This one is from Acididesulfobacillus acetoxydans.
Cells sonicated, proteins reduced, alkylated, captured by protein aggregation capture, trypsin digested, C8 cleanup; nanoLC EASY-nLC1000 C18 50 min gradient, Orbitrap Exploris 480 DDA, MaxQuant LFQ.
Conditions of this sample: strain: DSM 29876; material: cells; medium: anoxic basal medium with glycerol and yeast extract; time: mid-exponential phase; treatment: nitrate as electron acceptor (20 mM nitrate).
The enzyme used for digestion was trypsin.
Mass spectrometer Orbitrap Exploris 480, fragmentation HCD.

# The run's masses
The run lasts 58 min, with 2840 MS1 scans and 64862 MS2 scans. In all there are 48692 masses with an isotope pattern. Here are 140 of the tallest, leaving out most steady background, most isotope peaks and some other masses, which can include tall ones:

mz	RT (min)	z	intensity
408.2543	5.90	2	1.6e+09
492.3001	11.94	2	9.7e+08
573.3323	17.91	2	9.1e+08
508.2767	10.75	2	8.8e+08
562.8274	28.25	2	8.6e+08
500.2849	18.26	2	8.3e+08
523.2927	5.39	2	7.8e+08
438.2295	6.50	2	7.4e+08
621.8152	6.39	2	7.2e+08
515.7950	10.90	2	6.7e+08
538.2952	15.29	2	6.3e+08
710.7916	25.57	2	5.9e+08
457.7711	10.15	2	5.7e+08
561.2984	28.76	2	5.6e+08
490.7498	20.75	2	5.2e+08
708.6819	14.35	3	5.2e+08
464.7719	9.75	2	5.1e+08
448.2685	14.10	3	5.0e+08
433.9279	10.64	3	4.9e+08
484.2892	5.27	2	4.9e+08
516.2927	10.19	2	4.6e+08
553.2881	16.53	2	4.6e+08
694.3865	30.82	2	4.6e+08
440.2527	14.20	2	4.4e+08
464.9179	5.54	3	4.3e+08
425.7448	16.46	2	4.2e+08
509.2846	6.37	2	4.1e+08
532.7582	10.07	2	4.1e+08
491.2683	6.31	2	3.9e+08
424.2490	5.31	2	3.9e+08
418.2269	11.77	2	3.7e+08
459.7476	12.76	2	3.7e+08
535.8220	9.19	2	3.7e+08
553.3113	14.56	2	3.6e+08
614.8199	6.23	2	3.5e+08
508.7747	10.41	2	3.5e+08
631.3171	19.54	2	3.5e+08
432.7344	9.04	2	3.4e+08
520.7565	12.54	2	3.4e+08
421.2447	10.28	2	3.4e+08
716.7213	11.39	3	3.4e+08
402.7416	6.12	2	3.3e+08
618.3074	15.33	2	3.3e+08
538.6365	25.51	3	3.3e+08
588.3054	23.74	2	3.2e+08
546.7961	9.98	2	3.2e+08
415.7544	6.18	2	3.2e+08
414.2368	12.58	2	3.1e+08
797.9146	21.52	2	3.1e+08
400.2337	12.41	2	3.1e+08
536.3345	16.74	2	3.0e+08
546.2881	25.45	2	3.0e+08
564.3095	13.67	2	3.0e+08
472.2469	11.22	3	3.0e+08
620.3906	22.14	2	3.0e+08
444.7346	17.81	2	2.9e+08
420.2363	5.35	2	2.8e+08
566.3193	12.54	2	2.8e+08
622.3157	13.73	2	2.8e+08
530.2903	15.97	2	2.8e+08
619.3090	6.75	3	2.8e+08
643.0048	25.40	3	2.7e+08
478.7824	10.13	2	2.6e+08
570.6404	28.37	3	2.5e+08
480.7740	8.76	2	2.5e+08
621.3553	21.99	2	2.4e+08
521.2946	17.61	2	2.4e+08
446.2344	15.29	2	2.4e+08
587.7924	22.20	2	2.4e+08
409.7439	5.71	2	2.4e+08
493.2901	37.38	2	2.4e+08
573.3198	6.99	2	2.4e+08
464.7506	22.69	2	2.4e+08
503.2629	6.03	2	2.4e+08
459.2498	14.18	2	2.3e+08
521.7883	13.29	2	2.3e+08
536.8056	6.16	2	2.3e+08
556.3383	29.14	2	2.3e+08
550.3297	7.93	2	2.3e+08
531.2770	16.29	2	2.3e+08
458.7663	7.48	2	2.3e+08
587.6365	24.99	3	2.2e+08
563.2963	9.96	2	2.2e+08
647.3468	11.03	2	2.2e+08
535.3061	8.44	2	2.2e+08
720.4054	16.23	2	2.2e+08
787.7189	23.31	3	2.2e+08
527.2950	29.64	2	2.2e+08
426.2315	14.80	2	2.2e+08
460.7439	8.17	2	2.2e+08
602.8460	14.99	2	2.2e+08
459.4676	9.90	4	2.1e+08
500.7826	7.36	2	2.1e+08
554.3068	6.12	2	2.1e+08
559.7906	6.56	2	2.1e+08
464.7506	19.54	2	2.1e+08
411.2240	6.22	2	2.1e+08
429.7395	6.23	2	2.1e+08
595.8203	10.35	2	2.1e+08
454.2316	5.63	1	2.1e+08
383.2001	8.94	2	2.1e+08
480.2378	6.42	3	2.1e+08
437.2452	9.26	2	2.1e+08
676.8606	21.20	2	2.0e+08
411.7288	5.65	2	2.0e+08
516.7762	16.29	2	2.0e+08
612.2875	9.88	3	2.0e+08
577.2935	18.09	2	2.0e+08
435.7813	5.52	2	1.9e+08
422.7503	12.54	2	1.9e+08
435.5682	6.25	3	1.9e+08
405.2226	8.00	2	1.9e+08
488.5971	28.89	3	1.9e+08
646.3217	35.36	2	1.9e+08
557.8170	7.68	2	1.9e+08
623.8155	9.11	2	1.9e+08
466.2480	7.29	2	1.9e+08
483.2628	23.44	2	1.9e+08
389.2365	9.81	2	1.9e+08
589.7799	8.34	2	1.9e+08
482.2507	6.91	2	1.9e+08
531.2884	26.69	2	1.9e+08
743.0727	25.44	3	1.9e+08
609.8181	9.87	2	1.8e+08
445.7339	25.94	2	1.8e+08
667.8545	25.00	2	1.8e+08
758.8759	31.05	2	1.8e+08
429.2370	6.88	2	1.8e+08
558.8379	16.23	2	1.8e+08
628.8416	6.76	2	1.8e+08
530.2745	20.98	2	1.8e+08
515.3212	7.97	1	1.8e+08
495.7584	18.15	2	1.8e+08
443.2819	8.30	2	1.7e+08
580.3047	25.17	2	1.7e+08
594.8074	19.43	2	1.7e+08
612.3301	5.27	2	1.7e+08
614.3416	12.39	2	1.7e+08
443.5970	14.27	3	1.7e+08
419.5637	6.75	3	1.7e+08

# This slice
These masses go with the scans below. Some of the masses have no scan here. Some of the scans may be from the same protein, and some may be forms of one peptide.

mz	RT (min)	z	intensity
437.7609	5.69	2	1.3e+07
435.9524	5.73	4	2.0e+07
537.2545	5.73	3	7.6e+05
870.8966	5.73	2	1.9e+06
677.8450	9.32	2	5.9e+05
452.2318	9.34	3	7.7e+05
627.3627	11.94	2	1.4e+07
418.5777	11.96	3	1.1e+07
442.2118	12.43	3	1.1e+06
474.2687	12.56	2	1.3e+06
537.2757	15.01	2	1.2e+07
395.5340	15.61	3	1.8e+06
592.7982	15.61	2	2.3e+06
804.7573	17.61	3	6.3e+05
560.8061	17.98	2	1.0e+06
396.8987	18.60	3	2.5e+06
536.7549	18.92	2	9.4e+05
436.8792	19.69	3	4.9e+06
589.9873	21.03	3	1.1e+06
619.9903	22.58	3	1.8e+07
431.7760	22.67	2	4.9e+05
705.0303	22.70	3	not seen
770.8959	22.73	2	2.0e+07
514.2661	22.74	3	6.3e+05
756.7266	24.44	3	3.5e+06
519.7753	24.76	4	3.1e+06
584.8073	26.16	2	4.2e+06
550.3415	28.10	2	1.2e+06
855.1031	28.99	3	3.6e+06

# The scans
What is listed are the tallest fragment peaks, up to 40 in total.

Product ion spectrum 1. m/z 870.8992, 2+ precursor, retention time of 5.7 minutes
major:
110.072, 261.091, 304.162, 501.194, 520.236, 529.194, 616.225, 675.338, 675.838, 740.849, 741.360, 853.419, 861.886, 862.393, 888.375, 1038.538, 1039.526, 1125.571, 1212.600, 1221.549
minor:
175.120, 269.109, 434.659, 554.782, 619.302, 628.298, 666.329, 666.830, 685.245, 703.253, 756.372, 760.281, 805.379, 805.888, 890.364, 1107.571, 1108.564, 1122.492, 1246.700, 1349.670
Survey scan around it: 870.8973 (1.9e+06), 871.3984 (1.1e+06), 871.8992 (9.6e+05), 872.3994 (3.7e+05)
Putative peptide: MEMHSSGKPHVSEER
Confidence: 99%
Source protein: Ferredoxin (DEACI_1613, A0A8S0X4P3)
Peaks accounted for: 110.072 -> imm H, 175.120 -> y1, 261.091 -> b2, 269.109 -> MH internal, 304.162 -> y2, 501.194 -> a4, 520.236 -> y4, 529.194 -> b4, 554.782 -> y10-17(2+), 616.225 -> b5, 619.302 -> y5, 666.329 -> y12-18(2+), 666.830 -> y12-17(2+), 675.338 -> y12(2+), 675.838 -> y12(2+) iso1, 685.245 -> b6-18, 703.253 -> b6, 740.849 -> y13(2+), 756.372 -> y6, 760.281 -> b7, 805.379 -> y14(2+), 805.888 -> y14(2+) iso1, 853.419 -> y7, 861.886 -> precursor-18(2+), 862.393 -> precursor-17(2+), 888.375 -> b8, 1038.538 -> y9, 1107.571 -> y10-18, 1122.492 -> b10, 1125.571 -> y10, 1212.600 -> y11, 1221.549 -> b11, 1349.670 -> y12

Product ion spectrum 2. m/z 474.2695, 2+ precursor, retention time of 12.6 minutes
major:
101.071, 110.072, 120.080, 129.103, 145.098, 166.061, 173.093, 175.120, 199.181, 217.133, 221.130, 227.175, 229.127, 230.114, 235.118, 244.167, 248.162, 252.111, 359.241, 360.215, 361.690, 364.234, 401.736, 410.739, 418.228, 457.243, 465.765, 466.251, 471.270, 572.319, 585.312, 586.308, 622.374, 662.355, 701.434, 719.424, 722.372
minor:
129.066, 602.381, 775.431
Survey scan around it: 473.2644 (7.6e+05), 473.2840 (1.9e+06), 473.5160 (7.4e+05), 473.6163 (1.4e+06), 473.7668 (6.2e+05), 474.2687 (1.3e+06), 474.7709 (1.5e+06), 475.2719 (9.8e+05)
Putative peptide: TAIVMSTPK
Confidence: 90%
Source protein: AsnC-type helix-turn-helix domain protein (DEACI_1877, A0A8S0WNC4)
Peaks accounted for: 129.103 -> y1-18, 145.098 -> a2, 173.093 -> b2, 244.167 -> y2, 585.312 -> b6-18, 662.355 -> y6, 775.431 -> y7

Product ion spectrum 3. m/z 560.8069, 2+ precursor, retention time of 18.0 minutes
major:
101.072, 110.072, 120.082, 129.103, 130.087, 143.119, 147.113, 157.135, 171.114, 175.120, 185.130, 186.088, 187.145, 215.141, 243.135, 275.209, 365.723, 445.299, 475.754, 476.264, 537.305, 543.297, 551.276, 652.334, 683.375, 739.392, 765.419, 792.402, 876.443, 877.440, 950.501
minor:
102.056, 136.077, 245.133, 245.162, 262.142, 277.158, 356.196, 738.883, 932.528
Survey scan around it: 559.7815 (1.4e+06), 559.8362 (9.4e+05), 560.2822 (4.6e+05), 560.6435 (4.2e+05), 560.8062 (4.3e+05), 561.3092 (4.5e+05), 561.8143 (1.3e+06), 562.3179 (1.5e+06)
Putative peptide: GIGQIDFDKK
Confidence: 99%
Source protein: Ferredoxin (DEACI_1613, A0A8S0X4P3)
Peaks accounted for: 101.072 -> imm Q, 120.082 -> imm F, 129.103 -> y1-18, 130.087 -> y1-17, 143.119 -> a2, 147.113 -> y1, 171.114 -> b2, 186.088 -> GQ internal, 275.209 -> y2, 356.196 -> b4, 475.754 -> y8(2+), 537.305 -> y4, 652.334 -> y5, 765.419 -> y6, 876.443 -> y7-17, 950.501 -> y8

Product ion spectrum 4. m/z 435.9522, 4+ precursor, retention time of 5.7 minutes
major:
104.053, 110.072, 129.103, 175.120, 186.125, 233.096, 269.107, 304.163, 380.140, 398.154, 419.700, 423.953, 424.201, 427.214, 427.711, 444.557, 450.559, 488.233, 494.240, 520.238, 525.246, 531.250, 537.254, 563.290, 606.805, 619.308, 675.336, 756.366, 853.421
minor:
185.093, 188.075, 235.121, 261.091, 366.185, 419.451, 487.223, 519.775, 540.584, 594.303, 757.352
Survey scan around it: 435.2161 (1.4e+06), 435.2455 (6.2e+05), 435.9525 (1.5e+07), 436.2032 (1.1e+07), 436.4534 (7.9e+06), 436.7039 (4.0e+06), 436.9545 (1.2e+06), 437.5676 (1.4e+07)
Same neutral mass as scan 1, at another charge and at about the same time. Recurring here: that scan's b2, y1, y2, y4, y5, y6, y7 and y12(2+).
Putative peptide: MEMHSSGKPHVSEER
Confidence: 99%
Source protein: Ferredoxin (DEACI_1613, A0A8S0X4P3)
Peaks accounted for: 104.053 -> imm M, 110.072 -> imm H, 175.120 -> y1, 186.125 -> GK internal, 233.096 -> a2, 235.121 -> PH internal, 261.091 -> b2, 269.107 -> MH internal, 304.163 -> y2, 380.140 -> EMH-18 internal, 398.154 -> EMH internal, 427.214 -> y7(2+), 450.559 -> y12(3+), 494.240 -> y13(3+), 519.775 -> y9(2+), 520.238 -> y4, 537.254 -> y14(3+), 563.290 -> y10(2+), 606.805 -> y11(2+), 619.308 -> y5, 675.336 -> y12(2+), 756.366 -> y6, 853.421 -> y7

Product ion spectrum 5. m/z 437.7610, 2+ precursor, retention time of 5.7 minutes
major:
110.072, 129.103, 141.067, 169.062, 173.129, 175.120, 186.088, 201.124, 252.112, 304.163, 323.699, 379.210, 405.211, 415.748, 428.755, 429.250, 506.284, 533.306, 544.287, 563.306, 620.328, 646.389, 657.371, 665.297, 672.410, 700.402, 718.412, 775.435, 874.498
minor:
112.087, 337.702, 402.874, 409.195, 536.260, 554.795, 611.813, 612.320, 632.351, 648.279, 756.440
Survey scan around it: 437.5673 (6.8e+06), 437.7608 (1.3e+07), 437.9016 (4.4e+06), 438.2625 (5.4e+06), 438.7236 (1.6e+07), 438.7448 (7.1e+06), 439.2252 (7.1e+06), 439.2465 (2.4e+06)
Putative peptide: TVLRTER
Confidence: 95%
Source protein: Aldehyde ferredoxin oxidoreductase (DEACI_1412, A0A8S0WN67)
Peaks accounted for: 112.087 -> imm R-17, 173.129 -> a2, 175.120 -> y1, 201.124 -> b2, 304.163 -> y2, 337.702 -> y5(2+), 405.211 -> y3, 428.755 -> precursor-18(2+), 429.250 -> precursor-17(2+), 544.287 -> y4-17, 657.371 -> y5-17, 672.410 -> a6, 700.402 -> b6, 756.440 -> y6-17
Probable co-eluting peptide: ANNHVEIKTER (3+), giving 186.088 -> b2, 533.306 -> y4, 536.260 -> b5, 646.389 -> y5, 775.435 -> y6, 874.498 -> y7

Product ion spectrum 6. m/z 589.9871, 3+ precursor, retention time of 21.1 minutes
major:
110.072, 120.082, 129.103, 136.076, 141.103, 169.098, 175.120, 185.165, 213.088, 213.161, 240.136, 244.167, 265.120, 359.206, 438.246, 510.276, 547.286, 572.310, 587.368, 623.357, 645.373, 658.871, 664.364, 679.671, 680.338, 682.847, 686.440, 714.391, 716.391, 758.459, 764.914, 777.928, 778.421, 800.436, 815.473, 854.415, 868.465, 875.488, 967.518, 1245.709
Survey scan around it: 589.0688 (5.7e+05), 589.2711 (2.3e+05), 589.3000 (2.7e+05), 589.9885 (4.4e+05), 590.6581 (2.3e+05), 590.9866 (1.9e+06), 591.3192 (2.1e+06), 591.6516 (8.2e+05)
Putative peptide: APAPDAPSFVEVGQRVK
Confidence: 99%
Source protein: Acetyl-CoA carboxylase (DEACI_2500, A0A8S0WGS3)
Peaks accounted for: 120.082 -> imm F, 129.103 -> y1-18, 141.103 -> a2, 169.098 -> b2, 240.136 -> b3, 510.276 -> y14(3+), 587.368 -> y5, 623.357 -> y11(2+), 658.871 -> y12(2+), 686.440 -> y6, 716.391 -> y13(2+), 764.914 -> y14(2+), 800.436 -> y15(2+), 815.473 -> y7, 854.415 -> b9, 1245.709 -> y11

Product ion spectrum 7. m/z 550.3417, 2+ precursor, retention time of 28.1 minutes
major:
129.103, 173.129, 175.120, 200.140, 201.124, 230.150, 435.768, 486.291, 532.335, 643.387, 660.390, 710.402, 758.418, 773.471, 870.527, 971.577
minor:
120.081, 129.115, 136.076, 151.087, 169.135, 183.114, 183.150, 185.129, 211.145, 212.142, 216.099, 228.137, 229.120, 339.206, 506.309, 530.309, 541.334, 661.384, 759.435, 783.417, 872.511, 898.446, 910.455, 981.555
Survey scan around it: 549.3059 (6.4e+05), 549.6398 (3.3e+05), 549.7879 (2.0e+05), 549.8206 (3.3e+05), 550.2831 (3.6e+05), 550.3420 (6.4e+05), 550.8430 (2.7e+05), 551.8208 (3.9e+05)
Putative peptide: KTPLQMLLR
Confidence: 99%
Source protein: Acetyl-CoA carboxylase (DEACI_2500, A0A8S0WGS3)
Peaks accounted for: 129.115 -> imm R, 175.120 -> y1, 183.150 -> PL-28 internal, 211.145 -> PL internal, 212.142 -> b2-18, 230.150 -> b2, 339.206 -> PLQ internal, 435.768 -> y7(2+), 486.291 -> y8(2+), 532.335 -> y4, 541.334 -> precursor-18(2+), 660.390 -> y5, 773.471 -> y6, 870.527 -> y7, 971.577 -> y8

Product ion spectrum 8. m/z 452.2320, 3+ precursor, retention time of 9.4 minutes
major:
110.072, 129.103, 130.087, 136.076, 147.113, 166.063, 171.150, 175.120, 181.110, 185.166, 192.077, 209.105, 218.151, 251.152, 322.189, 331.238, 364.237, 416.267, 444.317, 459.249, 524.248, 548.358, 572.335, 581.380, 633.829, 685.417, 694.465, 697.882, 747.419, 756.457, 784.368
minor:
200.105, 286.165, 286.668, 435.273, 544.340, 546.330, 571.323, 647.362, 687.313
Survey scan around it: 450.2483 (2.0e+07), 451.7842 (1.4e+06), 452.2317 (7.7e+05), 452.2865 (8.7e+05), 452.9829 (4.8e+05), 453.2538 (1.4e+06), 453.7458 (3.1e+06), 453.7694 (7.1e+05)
Putative peptide: AQKKDPYSDFR
Confidence: 99%
Source protein: Cro/C1-type HTH domain protein (DEACI_0087, A0A8S0Y1G7)
Peaks accounted for: 136.076 -> imm Y, 175.120 -> y1, 200.105 -> b2, 286.165 -> b5(2+), 322.189 -> y2, 524.248 -> y4, 571.323 -> b5, 687.313 -> y5, 784.368 -> y6
Probable co-eluting peptide: AHIHLLAK (2+), giving 147.113 -> y1, 209.105 -> b2, 218.151 -> y2, 331.238 -> y3, 444.317 -> y4, 459.249 -> b4, 572.335 -> b5, 581.380 -> y5, 685.417 -> b6, 694.465 -> y6, 756.457 -> b7

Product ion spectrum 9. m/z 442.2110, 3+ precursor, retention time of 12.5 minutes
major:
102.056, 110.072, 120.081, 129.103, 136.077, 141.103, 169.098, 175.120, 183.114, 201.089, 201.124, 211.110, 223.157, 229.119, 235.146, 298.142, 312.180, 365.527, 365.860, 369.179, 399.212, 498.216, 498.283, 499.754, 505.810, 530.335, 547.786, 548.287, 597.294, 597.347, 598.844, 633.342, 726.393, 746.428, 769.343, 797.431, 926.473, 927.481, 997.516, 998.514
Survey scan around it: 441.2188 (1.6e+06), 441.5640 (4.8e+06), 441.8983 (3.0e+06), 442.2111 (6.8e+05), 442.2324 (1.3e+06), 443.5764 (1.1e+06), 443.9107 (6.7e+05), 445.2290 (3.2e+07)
Putative peptide: VYFADM[+15.9949]HVNGR
Confidence: 60%
Source protein: Ferredoxin (DEACI_1613, A0A8S0X4P3), if the peptide is right
Peaks accounted for: 110.072 -> imm H, 120.081 -> imm F, 136.077 -> imm Y, 175.120 -> y1, 235.146 -> a2
Probable co-eluting peptide: EVPAEAEVVSHR (3+), giving 229.119 -> b2, 312.180 -> y2, 399.212 -> y3, 597.347 -> y5, 726.393 -> y6, 797.431 -> y7, 926.473 -> y8

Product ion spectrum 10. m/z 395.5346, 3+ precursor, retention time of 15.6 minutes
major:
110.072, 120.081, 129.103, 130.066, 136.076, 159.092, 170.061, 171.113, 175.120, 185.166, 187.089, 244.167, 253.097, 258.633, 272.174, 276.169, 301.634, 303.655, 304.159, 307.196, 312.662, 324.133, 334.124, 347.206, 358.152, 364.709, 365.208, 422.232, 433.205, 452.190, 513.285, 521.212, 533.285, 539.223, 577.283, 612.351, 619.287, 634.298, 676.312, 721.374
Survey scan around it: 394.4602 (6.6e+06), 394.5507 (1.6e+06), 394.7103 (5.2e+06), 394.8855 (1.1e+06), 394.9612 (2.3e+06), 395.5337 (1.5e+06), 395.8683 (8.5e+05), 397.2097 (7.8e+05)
Putative peptide: DAHQSLWATR
Confidence: 99%
Source protein: Acetyl-CoA carboxylase (DEACI_2500, A0A8S0WGS3)
Peaks accounted for: 110.072 -> imm H, 159.092 -> imm W, 175.120 -> y1, 258.633 -> y4-17(2+), 276.169 -> y2, 324.133 -> b3, 347.206 -> y3, 422.232 -> y7-18(2+), 452.190 -> b4, 521.212 -> b5-18, 533.285 -> y4, 539.223 -> b5, 634.298 -> b6-18

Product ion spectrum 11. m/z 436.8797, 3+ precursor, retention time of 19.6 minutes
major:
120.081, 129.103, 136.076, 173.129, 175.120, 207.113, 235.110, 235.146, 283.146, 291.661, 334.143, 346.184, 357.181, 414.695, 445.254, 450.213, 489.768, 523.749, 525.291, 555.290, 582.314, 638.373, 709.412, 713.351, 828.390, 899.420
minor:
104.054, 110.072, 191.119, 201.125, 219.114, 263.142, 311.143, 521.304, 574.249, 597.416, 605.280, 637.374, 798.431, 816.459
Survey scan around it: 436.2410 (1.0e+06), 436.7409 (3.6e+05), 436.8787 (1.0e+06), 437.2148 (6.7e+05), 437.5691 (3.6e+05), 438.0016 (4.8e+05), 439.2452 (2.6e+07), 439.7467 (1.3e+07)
Putative peptide: VYFADMHVNGR
Confidence: 99%
Source protein: Ferredoxin (DEACI_1613, A0A8S0X4P3)
Peaks accounted for: 104.054 -> imm M, 110.072 -> imm H, 120.081 -> imm F, 136.076 -> imm Y, 175.120 -> y1, 191.119 -> FA-28 internal, 219.114 -> FA internal, 235.146 -> a2, 263.142 -> b2, 283.146 -> y5-17(2+), 291.661 -> y5(2+), 311.143 -> YF internal, 334.143 -> FAD internal, 346.184 -> y3, 357.181 -> y6(2+), 414.695 -> y7(2+), 445.254 -> y4, 450.213 -> y8(2+), 523.749 -> y9(2+), 582.314 -> y5, 605.280 -> y10(2+), 713.351 -> y6, 828.390 -> y7, 899.420 -> y8

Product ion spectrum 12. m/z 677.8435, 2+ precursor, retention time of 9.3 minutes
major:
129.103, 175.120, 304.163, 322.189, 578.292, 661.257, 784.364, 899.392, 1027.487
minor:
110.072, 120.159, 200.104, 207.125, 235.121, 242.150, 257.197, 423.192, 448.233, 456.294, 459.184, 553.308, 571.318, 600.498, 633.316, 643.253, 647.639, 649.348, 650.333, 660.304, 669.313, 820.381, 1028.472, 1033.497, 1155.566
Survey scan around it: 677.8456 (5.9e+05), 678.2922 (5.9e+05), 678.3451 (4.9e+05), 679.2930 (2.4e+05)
Same neutral mass as scan 8, in a different charge state and at about the same time. Recurring here: that scan's b2, b5, y1, y2 and y6.
Putative peptide: AQKKDPYSDFR
Confidence: 99%
Source protein: Cro/C1-type HTH domain protein (DEACI_0087, A0A8S0Y1G7)
Peaks accounted for: 175.120 -> y1, 200.104 -> b2, 257.197 -> KK internal, 322.189 -> y2, 456.294 -> b4, 553.308 -> b5-18, 571.318 -> b5, 578.292 -> y9(2+), 633.316 -> y10-18(2+), 784.364 -> y6, 899.392 -> y7, 1027.487 -> y8, 1033.497 -> b9, 1155.566 -> y9

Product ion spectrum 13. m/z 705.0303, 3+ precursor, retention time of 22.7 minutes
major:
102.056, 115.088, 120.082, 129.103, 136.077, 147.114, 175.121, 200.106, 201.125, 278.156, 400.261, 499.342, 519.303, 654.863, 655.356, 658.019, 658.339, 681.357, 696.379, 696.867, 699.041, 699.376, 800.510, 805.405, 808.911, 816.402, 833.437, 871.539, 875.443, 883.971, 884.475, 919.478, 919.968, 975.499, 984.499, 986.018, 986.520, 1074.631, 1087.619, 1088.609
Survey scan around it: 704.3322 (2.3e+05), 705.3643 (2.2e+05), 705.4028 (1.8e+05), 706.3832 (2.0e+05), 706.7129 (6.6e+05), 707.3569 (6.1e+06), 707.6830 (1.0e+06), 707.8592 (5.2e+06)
Putative peptide: AAGFTNKDDRLPEFFKEK
Confidence: 90%
Source protein: Aldehyde ferredoxin oxidoreductase (DEACI_1412, A0A8S0WN67)
Peaks accounted for: 102.056 -> imm E, 115.088 -> a2, 120.082 -> imm F, 129.103 -> y1-18, 147.114 -> y1, 200.106 -> b3, 654.863 -> y10(2+), 681.357 -> y17(3+), 699.041 -> precursor-18(3+), 699.376 -> precursor-18(3+) iso1, 805.405 -> b8, 833.437 -> y13(2+), 875.443 -> y14-17(2+), 883.971 -> y14(2+), 884.475 -> y14(2+) iso1, 919.478 -> b16(2+), 975.499 -> b17-17(2+), 986.018 -> y16(2+), 986.520 -> y16(2+) iso1

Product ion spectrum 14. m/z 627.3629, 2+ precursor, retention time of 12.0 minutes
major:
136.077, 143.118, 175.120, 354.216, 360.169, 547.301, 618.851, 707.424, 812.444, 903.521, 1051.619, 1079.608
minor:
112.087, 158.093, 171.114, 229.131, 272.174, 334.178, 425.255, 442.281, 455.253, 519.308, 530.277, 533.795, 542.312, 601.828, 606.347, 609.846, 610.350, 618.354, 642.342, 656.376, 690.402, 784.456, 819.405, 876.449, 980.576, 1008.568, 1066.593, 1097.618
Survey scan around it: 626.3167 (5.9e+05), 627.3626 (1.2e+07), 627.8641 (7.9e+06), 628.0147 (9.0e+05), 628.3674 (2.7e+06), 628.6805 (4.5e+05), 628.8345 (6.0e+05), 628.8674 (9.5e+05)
Putative peptide: GLYGRPPAPVAR
Confidence: 99%
Source protein: Acetyl-CoA carboxylase (DEACI_2500, A0A8S0WGS3)
Peaks accounted for: 112.087 -> imm R-17, 136.077 -> imm Y, 143.118 -> a2, 158.093 -> y1-17, 171.114 -> b2, 175.120 -> y1, 229.131 -> y2-17, 334.178 -> b3, 354.216 -> y7(2+), 425.255 -> y4-17, 442.281 -> y4, 455.253 -> b9(2+), 519.308 -> a5, 530.277 -> b5-17, 533.795 -> y10-17(2+), 542.312 -> y10(2+), 547.301 -> b5, 618.354 -> precursor-18(2+), 618.851 -> precursor-17(2+), 690.402 -> y7-17, 707.424 -> y7, 784.456 -> a8, 812.444 -> b8, 903.521 -> y9-17, 980.576 -> a10, 1008.568 -> b10, 1066.593 -> y10-17, 1079.608 -> b11

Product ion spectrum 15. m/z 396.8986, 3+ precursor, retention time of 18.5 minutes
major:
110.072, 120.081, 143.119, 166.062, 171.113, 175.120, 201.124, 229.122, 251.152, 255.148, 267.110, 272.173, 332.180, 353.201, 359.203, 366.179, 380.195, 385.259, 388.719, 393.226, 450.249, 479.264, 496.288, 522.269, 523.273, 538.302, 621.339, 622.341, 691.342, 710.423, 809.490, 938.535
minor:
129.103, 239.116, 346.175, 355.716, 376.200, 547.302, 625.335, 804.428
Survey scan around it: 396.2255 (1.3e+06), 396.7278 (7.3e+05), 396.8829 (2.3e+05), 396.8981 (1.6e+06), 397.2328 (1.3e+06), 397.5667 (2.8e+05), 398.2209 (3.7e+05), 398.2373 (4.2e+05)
Putative peptide: IHEVLTE[-18.0106]IPR
Confidence: 60%
Other possibilities: IHEVLT[-18.0106]EIPR - 25%
Same sequence; the site is what is uncertain.
Source protein: Acetyl-CoA carboxylase (DEACI_2500, A0A8S0WGS3)
Peaks accounted for (top candidate): 110.072 -> imm H, 175.120 -> y1, 251.152 -> b2, 255.148 -> y2-17, 272.173 -> y2, 355.716 -> y6(2+), 359.203 -> y9(3+), 366.179 -> HEV internal, 380.195 -> b3, 385.259 -> y3, 479.264 -> b4, 496.288 -> y4, 538.302 -> y9(2+), 710.423 -> y6, 804.428 -> b7, 809.490 -> y7, 938.535 -> y8

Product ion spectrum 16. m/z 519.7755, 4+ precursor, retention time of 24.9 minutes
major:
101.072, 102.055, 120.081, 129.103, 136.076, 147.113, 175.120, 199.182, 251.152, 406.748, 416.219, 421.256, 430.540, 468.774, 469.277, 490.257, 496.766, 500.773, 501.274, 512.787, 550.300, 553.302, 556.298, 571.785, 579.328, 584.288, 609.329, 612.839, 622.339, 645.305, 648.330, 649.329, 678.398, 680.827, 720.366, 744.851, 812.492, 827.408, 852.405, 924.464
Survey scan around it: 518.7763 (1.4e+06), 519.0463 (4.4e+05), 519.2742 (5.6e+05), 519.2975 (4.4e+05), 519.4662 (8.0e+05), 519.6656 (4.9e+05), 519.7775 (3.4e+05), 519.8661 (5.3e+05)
Putative peptide: IHFGEPGNLSYLRPNYAK
Confidence: 90%
Source protein: Ferredoxin (DEACI_1613, A0A8S0X4P3)
Peaks accounted for: 102.055 -> imm E, 120.081 -> imm F, 129.103 -> y1-18, 136.076 -> imm Y, 147.113 -> y1, 251.152 -> b2, 512.787 -> y8(2+), 556.298 -> y9(2+), 584.288 -> b5, 612.839 -> y10(2+), 852.405 -> b8
Probable co-eluting peptide: PIRPDERDYM[+15.9949]AQINEAKEFVR (5+), giving 175.120 -> y1, 421.256 -> y3, 550.300 -> y4, 579.328 -> b5, 678.398 -> y5

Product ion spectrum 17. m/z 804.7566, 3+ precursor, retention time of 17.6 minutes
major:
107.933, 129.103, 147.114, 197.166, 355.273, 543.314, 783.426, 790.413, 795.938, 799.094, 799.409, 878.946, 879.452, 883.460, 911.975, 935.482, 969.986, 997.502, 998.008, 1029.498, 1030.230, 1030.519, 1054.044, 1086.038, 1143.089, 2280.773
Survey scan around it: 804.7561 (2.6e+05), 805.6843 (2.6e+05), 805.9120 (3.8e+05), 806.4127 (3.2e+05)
Putative peptide: KIIGDESPM[+15.9949]TARPADSLAPGLEK
Confidence: 60%
Source protein: Acetyl-CoA carboxylase (DEACI_2500, A0A8S0WGS3), if the peptide is right
Peaks accounted for: 129.103 -> y1-18, 147.114 -> y1, 355.273 -> b3, 543.314 -> y5, 783.426 -> precursor-64(3+), 878.946 -> y17(2+), 879.452 -> y17(2+) iso1, 935.482 -> b18(2+), 997.502 -> y20-64(2+), 998.008 -> y20-64(2+) iso1, 1029.498 -> y20(2+), 1054.044 -> y21-64(2+), 1086.038 -> y21(2+)

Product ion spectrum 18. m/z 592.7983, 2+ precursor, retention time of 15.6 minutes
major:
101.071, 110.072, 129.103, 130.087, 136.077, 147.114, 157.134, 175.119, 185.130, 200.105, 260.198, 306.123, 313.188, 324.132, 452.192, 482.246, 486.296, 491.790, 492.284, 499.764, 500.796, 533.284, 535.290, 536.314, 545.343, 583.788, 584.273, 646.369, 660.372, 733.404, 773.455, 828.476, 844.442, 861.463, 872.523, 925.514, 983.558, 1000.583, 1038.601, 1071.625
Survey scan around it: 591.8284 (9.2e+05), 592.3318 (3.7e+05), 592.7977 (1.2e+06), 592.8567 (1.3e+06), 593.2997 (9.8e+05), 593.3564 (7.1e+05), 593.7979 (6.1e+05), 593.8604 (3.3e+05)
Same neutral mass as scan 10, at another charge and at about the same time. The peaks in common include that scan's b3, b4, y1 and y4.
Putative peptide: DAHQSLWATR
Confidence: 99%
Source protein: Acetyl-CoA carboxylase (DEACI_2500, A0A8S0WGS3)
Peaks accounted for: 101.071 -> imm Q, 110.072 -> imm H, 175.119 -> y1, 306.123 -> b3-18, 324.132 -> b3, 452.192 -> b4, 499.764 -> y8(2+), 533.284 -> y4, 535.290 -> y9(2+), 583.788 -> precursor-18(2+), 646.369 -> y5, 733.404 -> y6, 844.442 -> y7-17, 861.463 -> y7
Probable co-eluting peptide: LAQVLDRELK (2+), giving 147.114 -> y1, 185.130 -> b2, 260.198 -> y2, 313.188 -> b3, 545.343 -> y4, 660.372 -> y5, 773.455 -> y6, 872.523 -> y7, 925.514 -> b8, 1000.583 -> y8, 1038.601 -> b9, 1071.625 -> y9

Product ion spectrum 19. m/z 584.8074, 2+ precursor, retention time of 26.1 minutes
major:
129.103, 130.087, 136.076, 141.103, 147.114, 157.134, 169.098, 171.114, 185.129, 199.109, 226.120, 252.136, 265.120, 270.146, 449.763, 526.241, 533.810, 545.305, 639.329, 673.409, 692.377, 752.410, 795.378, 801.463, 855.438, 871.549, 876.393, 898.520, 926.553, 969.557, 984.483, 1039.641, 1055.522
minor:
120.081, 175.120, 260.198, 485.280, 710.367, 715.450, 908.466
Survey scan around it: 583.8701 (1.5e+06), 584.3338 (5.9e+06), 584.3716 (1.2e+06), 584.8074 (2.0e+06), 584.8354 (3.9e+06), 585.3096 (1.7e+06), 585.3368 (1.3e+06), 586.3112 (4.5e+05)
Putative peptide: IAEYFEQLR
Confidence: 99%
Source protein: Acetyl-CoA carboxylase (DEACI_2500, A0A8S0WGS3)
Peaks accounted for: 120.081 -> imm F, 136.076 -> imm Y, 157.134 -> a2, 175.120 -> y1, 185.129 -> b2, 545.305 -> y4, 692.377 -> y5, 855.438 -> y6, 984.483 -> y7, 1055.522 -> y8
Probable co-eluting peptide: TPAPQWNLIK (2+), giving 147.114 -> y1, 199.109 -> b2, 260.198 -> y2, 270.146 -> b3, 673.409 -> y5, 795.378 -> b7, 801.463 -> y6, 898.520 -> y7, 908.466 -> b8, 969.557 -> y8

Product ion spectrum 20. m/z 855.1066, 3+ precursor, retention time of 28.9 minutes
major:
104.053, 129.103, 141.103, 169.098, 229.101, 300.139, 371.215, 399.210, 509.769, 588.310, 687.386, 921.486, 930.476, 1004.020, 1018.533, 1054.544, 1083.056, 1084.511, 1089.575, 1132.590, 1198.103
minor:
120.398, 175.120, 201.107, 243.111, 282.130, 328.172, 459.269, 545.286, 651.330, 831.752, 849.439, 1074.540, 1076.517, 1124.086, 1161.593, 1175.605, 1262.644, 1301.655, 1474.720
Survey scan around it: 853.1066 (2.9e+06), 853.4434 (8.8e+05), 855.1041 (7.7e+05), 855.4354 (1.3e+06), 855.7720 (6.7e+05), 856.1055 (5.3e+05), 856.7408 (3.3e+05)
Putative peptide: APMVGTFYRAPAPDAPSFVEVGQR
Confidence: 99%
Source protein: Acetyl-CoA carboxylase (DEACI_2500, A0A8S0WGS3)
Peaks accounted for: 104.053 -> imm M, 141.103 -> a2, 169.098 -> b2, 175.120 -> y1, 201.107 -> PM-28 internal, 229.101 -> PM internal, 282.130 -> b3-18, 300.139 -> b3, 328.172 -> PMV internal, 371.215 -> a4, 399.210 -> b4, 459.269 -> y4, 509.769 -> y9(2+), 545.286 -> y10(2+), 588.310 -> y5, 651.330 -> y12(2+), 687.386 -> y6, 849.439 -> precursor-17(3+), 921.486 -> y8, 930.476 -> y17(2+), 1004.020 -> y18(2+), 1018.533 -> y9, 1054.544 -> y19(2+), 1074.540 -> y20-17(2+), 1083.056 -> y20(2+), 1089.575 -> y10, 1124.086 -> y21-17(2+), 1132.590 -> y21(2+), 1198.103 -> y22(2+), 1262.644 -> b12, 1301.655 -> y12, 1474.720 -> b14

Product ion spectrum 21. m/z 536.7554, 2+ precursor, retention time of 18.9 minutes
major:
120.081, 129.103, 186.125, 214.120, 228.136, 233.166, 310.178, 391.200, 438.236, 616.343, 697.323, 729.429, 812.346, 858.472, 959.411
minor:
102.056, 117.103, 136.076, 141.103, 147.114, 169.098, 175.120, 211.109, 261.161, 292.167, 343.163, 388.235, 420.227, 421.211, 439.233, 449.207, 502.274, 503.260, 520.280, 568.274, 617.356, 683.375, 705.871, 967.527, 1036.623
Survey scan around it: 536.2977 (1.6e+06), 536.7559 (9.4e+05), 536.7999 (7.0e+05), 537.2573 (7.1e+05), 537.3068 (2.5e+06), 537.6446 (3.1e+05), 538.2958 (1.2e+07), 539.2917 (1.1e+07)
Putative peptide: LFDEEYTR
Confidence: 99%
Source protein: Cro/C1-type HTH domain protein (DEACI_0087, A0A8S0Y1G7)
Peaks accounted for: 102.056 -> imm E, 120.081 -> imm F, 136.076 -> imm Y, 175.120 -> y1, 233.166 -> a2, 261.161 -> b2, 439.233 -> y3, 568.274 -> y4, 697.323 -> y5, 812.346 -> y6, 959.411 -> y7
Probable co-eluting peptide: NVEIIDNVR (2+), giving 214.120 -> b2, 343.163 -> b3, 388.235 -> y3, 503.260 -> y4, 616.343 -> y5, 729.429 -> y6, 858.472 -> y7

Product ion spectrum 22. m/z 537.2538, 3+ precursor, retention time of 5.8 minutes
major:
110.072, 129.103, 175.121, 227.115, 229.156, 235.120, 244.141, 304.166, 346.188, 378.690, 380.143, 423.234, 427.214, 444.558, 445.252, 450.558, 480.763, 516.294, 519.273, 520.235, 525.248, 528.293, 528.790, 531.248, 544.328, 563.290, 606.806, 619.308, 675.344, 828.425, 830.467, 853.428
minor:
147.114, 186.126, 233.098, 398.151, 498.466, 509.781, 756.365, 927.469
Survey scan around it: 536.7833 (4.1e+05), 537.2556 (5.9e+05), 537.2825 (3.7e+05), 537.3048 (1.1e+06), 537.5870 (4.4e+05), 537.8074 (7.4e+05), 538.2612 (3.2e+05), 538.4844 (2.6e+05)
Compared with scan 4, the neutral mass is about 131.04 Da lighter. The two peak together, so the shorter may have broken off the longer in the ion source. The peaks in common include scan 4's y5, y6, y7, y7(2+), y10(2+), y11(2+), y12(2+) and y12(3+).
Putative peptide: EMHSSGKPHVSEER
Confidence: 99%
Source protein: Ferredoxin (DEACI_1613, A0A8S0X4P3)
Peaks accounted for: 110.072 -> imm H, 175.121 -> y1, 233.098 -> a2, 304.166 -> y2, 378.690 -> y6(2+), 380.143 -> b3-18, 398.151 -> b3, 427.214 -> y7(2+), 450.558 -> y12(3+), 520.235 -> y4, 531.248 -> precursor-18(3+), 563.290 -> y10(2+), 606.806 -> y11(2+), 619.308 -> y5, 675.344 -> y12(2+), 756.365 -> y6, 853.428 -> y7

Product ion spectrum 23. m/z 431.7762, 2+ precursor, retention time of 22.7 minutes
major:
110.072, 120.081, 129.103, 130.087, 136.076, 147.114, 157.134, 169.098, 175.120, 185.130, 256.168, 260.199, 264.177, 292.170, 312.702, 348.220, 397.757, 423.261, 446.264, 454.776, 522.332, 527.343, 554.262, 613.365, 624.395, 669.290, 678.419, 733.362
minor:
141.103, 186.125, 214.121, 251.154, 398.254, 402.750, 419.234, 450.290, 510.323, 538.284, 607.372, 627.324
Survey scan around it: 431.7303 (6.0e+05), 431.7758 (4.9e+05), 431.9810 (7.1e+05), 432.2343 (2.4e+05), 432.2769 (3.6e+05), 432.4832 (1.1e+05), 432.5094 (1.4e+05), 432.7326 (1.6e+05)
Putative peptide: ALGVVYLK
Confidence: 99%
Source protein: Potassium-transporting ATPase ATP-binding subunit (kdpB, A0A8S0WQ34)
Peaks accounted for: 129.103 -> y1-18, 130.087 -> y1-17, 136.076 -> imm Y, 147.114 -> y1, 157.134 -> a2, 185.130 -> b2, 256.168 -> GVV internal, 260.199 -> y2, 419.234 -> GVVY internal, 423.261 -> y3, 522.332 -> y4, 678.419 -> y6
Probable co-eluting peptide: KYFDDFNVAPPVRR (4+), giving 175.120 -> y1, 292.170 -> b2, 527.343 -> y4, 554.262 -> b4, 624.395 -> y5, 669.290 -> b5

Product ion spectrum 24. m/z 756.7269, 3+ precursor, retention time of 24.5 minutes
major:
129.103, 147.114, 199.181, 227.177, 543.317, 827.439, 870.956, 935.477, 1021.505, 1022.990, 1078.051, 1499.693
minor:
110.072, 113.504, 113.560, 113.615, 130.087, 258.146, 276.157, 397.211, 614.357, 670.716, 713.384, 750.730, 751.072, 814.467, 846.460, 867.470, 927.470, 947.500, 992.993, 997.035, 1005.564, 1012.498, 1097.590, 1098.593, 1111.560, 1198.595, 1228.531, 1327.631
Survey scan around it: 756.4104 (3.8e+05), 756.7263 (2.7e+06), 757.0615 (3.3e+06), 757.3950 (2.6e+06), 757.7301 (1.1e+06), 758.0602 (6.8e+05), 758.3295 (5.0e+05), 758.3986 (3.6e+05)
Putative peptide: IIGDESPMTARPADSLAPGLEK
Confidence: 99%
Source protein: Acetyl-CoA carboxylase (DEACI_2500, A0A8S0WGS3)
Peaks accounted for: 129.103 -> y1-18, 130.087 -> y1-17, 147.114 -> y1, 199.181 -> a2, 227.177 -> b2, 258.146 -> y2-18, 276.157 -> y2, 397.211 -> PGLE internal, 543.317 -> y5, 614.357 -> y6, 750.730 -> precursor-18(3+), 814.467 -> y8, 827.439 -> y16(2+), 870.956 -> y17(2+), 935.477 -> y18(2+), 992.993 -> y19(2+), 1012.498 -> y20-18(2+), 1021.505 -> y20(2+), 1078.051 -> y21(2+), 1097.590 -> y11, 1098.593 -> y11 iso1

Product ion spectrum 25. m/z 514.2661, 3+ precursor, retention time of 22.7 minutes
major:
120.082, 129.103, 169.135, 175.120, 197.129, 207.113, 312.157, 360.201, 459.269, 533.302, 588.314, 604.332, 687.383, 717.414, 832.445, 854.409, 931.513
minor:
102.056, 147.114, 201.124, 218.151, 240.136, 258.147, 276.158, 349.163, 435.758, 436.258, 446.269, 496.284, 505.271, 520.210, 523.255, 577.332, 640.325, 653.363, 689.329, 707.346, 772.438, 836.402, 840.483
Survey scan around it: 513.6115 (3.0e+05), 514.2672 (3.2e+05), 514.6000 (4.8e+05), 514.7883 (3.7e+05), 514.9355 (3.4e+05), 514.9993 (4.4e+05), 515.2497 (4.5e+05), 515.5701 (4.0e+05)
Against scan 6, the neutral mass is about 227.16 Da lighter. The peaks in common include that scan's b3 and b9. Moved by the same mass: that scan's y5 to 360.201 (y3 here), y6 to 459.269 (y4 here), y7 to 588.314 (y5 here).
Putative peptide: APAPDAPSFVEVGQR
Confidence: 99%
Source protein: Acetyl-CoA carboxylase (DEACI_2500, A0A8S0WGS3)
Peaks accounted for: 102.056 -> imm E, 120.082 -> imm F, 175.120 -> y1, 240.136 -> b3, 360.201 -> y3, 459.269 -> y4, 523.255 -> b6, 588.314 -> y5, 687.383 -> y6, 689.329 -> b8-18, 707.346 -> b8, 836.402 -> b9-18, 854.409 -> b9

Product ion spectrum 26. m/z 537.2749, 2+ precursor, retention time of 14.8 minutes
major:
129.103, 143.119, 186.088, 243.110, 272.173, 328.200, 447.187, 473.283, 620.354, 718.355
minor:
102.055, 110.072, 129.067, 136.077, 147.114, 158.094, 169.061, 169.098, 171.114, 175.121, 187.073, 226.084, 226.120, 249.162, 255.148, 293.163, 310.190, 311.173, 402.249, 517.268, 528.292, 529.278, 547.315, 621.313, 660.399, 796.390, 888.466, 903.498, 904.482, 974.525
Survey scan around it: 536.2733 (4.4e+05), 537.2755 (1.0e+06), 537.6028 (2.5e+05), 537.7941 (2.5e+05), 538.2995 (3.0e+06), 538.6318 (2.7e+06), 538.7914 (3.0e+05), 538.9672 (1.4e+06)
Putative peptide: GQGIPAYDPR
Confidence: 99%
Source protein: Aldehyde ferredoxin oxidoreductase (DEACI_1412, A0A8S0WN67)
Peaks accounted for: 136.077 -> imm Y, 143.119 -> GI-28 internal, 158.094 -> a2, 169.061 -> b2-17, 169.098 -> PA internal, 171.114 -> GI internal, 175.121 -> y1, 186.088 -> b2, 226.084 -> b3-17, 243.110 -> b3, 255.148 -> y2-17, 272.173 -> y2, 447.187 -> PAYD internal, 718.355 -> y6, 888.466 -> y8

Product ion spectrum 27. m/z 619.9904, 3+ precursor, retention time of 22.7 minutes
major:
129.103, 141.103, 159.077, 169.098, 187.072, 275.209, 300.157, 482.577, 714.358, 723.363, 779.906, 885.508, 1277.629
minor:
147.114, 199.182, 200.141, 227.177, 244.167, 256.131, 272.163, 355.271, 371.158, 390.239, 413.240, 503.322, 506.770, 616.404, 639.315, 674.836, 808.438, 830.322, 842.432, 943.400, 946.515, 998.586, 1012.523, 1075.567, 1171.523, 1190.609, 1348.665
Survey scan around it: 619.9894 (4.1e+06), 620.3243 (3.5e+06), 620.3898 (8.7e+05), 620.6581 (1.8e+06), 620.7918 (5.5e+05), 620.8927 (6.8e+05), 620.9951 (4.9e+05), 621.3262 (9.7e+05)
Putative peptide: DAILPASDESNEILDKK
Confidence: 99%
Source protein: Ferredoxin (DEACI_1613, A0A8S0X4P3)
Peaks accounted for: 129.103 -> y1-18, 141.103 -> PA-28 internal, 147.114 -> y1, 159.077 -> a2, 169.098 -> PA internal, 187.072 -> b2, 199.182 -> IL-28 internal, 227.177 -> IL internal, 256.131 -> PAS internal, 272.163 -> a3, 275.209 -> y2, 300.157 -> b3, 371.158 -> PASD internal, 390.239 -> y3, 413.240 -> b4, 503.322 -> y4, 616.404 -> y5, 639.315 -> y11(2+), 674.836 -> y12(2+), 714.358 -> y13-18(2+), 723.363 -> y13(2+), 779.906 -> y14(2+), 1075.567 -> y9, 1277.629 -> y11, 1348.665 -> y12

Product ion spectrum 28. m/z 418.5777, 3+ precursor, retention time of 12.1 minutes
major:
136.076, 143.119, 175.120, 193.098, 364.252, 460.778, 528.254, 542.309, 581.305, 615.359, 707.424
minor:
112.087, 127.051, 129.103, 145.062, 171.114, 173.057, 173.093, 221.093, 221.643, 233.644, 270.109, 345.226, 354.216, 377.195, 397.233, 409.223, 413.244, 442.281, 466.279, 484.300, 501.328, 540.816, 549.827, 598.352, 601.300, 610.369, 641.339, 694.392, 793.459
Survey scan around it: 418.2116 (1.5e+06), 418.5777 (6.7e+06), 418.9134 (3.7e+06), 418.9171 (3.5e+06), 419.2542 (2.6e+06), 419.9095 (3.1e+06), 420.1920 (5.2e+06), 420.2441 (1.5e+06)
Same neutral mass as scan 14, at another charge and at about the same time. The peaks in common include that scan's b2, y1, y4, y7, y7(2+) and y10(2+).
Putative peptide: GLYGRPPAPVAR
Confidence: 99%
Source protein: Acetyl-CoA carboxylase (DEACI_2500, A0A8S0WGS3)
Peaks accounted for: 112.087 -> imm R-17, 136.076 -> imm Y, 143.119 -> a2, 171.114 -> b2, 175.120 -> y1, 193.098 -> YG-28 internal, 221.093 -> YG internal, 221.643 -> y4(2+), 345.226 -> y3, 354.216 -> y7(2+), 377.195 -> YGR internal, 442.281 -> y4, 460.778 -> y9(2+), 542.309 -> y10(2+), 610.369 -> y6, 707.424 -> y7
Probable co-eluting peptide: DGDTAVIDYRK (3+), giving 173.057 -> b2, 466.279 -> y3, 581.305 -> y4, 694.392 -> y5, 793.459 -> y6

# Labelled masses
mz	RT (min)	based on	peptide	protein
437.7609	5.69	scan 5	TVLRTER	Aldehyde ferredoxin oxidoreductase (A0A8S0WN67)
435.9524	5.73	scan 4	MEMHSSGKPHVSEER	Ferredoxin (A0A8S0X4P3)
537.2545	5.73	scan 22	EMHSSGKPHVSEER	Ferredoxin (A0A8S0X4P3)
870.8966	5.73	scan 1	MEMHSSGKPHVSEER	Ferredoxin (A0A8S0X4P3)
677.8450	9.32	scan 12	AQKKDPYSDFR	Cro/C1-type HTH domain protein (A0A8S0Y1G7)
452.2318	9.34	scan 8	AQKKDPYSDFR	Cro/C1-type HTH domain protein (A0A8S0Y1G7)
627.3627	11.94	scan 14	GLYGRPPAPVAR	Acetyl-CoA carboxylase (A0A8S0WGS3)
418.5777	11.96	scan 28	GLYGRPPAPVAR	Acetyl-CoA carboxylase (A0A8S0WGS3)
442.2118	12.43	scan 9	VYFADM[+15.9949]HVNGR (uncertain)	Ferredoxin (A0A8S0X4P3), if the peptide is right
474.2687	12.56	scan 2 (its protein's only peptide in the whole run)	TAIVMSTPK	AsnC-type helix-turn-helix domain protein (A0A8S0WNC4) (rests on one peptide)
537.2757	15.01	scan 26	GQGIPAYDPR	Aldehyde ferredoxin oxidoreductase (A0A8S0WN67)
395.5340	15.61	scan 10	DAHQSLWATR	Acetyl-CoA carboxylase (A0A8S0WGS3)
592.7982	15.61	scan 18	DAHQSLWATR	Acetyl-CoA carboxylase (A0A8S0WGS3)
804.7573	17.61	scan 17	KIIGDESPM[+15.9949]TARPADSLAPGLEK (uncertain)	Acetyl-CoA carboxylase (A0A8S0WGS3), if the peptide is right
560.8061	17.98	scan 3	GIGQIDFDKK	Ferredoxin (A0A8S0X4P3)
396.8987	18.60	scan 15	IHEVLTE[-18.0106]IPR (site uncertain)	Acetyl-CoA carboxylase (A0A8S0WGS3)
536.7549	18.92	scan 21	LFDEEYTR	Cro/C1-type HTH domain protein (A0A8S0Y1G7)
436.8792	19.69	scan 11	VYFADMHVNGR	Ferredoxin (A0A8S0X4P3)
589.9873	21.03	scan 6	APAPDAPSFVEVGQRVK	Acetyl-CoA carboxylase (A0A8S0WGS3)
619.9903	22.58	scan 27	DAILPASDESNEILDKK	Ferredoxin (A0A8S0X4P3)
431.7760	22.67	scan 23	ALGVVYLK	kdpB
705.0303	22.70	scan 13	AAGFTNKDDRLPEFFKEK	Aldehyde ferredoxin oxidoreductase (A0A8S0WN67)
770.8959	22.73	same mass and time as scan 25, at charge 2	APAPDAPSFVEVGQR	Acetyl-CoA carboxylase (A0A8S0WGS3)
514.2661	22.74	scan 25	APAPDAPSFVEVGQR	Acetyl-CoA carboxylase (A0A8S0WGS3)
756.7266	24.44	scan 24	IIGDESPMTARPADSLAPGLEK	Acetyl-CoA carboxylase (A0A8S0WGS3)
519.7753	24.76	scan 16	IHFGEPGNLSYLRPNYAK	Ferredoxin (A0A8S0X4P3)
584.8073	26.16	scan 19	IAEYFEQLR	Acetyl-CoA carboxylase (A0A8S0WGS3)
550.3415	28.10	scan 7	KTPLQMLLR	Acetyl-CoA carboxylase (A0A8S0WGS3)
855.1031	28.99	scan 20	APMVGTFYRAPAPDAPSFVEVGQR	Acetyl-CoA carboxylase (A0A8S0WGS3)

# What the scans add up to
- Scans 1, 3, 4, 11, 16, 22 and 27: 6 peptides of Ferredoxin (DEACI_1613, A0A8S0X4P3). These scans cover residues 6-16, 31-40, 46-63, 182-196 and 239-255 of its 368 residues. Scan 9 may belong here too.
- Scans 5, 13 and 26: 3 peptides of Aldehyde ferredoxin oxidoreductase (DEACI_1412, A0A8S0WN67). These scans cover residues 412-421, 524-530 and 535-552 of its 573 residues.
- Scans 6, 7, 10, 14, 15, 18, 19, 20, 24, 25 and 28: 9 peptides of Acetyl-CoA carboxylase (DEACI_2500, A0A8S0WGS3). These scans cover residues 13-22, 75-83, 266-274, 317-326, 371-382, 388-409 and 556-581 of its 628 residues. Scan 17 may belong here too.
- Scans 8, 12 and 21: 2 peptides of Cro/C1-type HTH domain protein (DEACI_0087, A0A8S0Y1G7). These scans cover residues 78-88 and 103-110 of its 225 residues.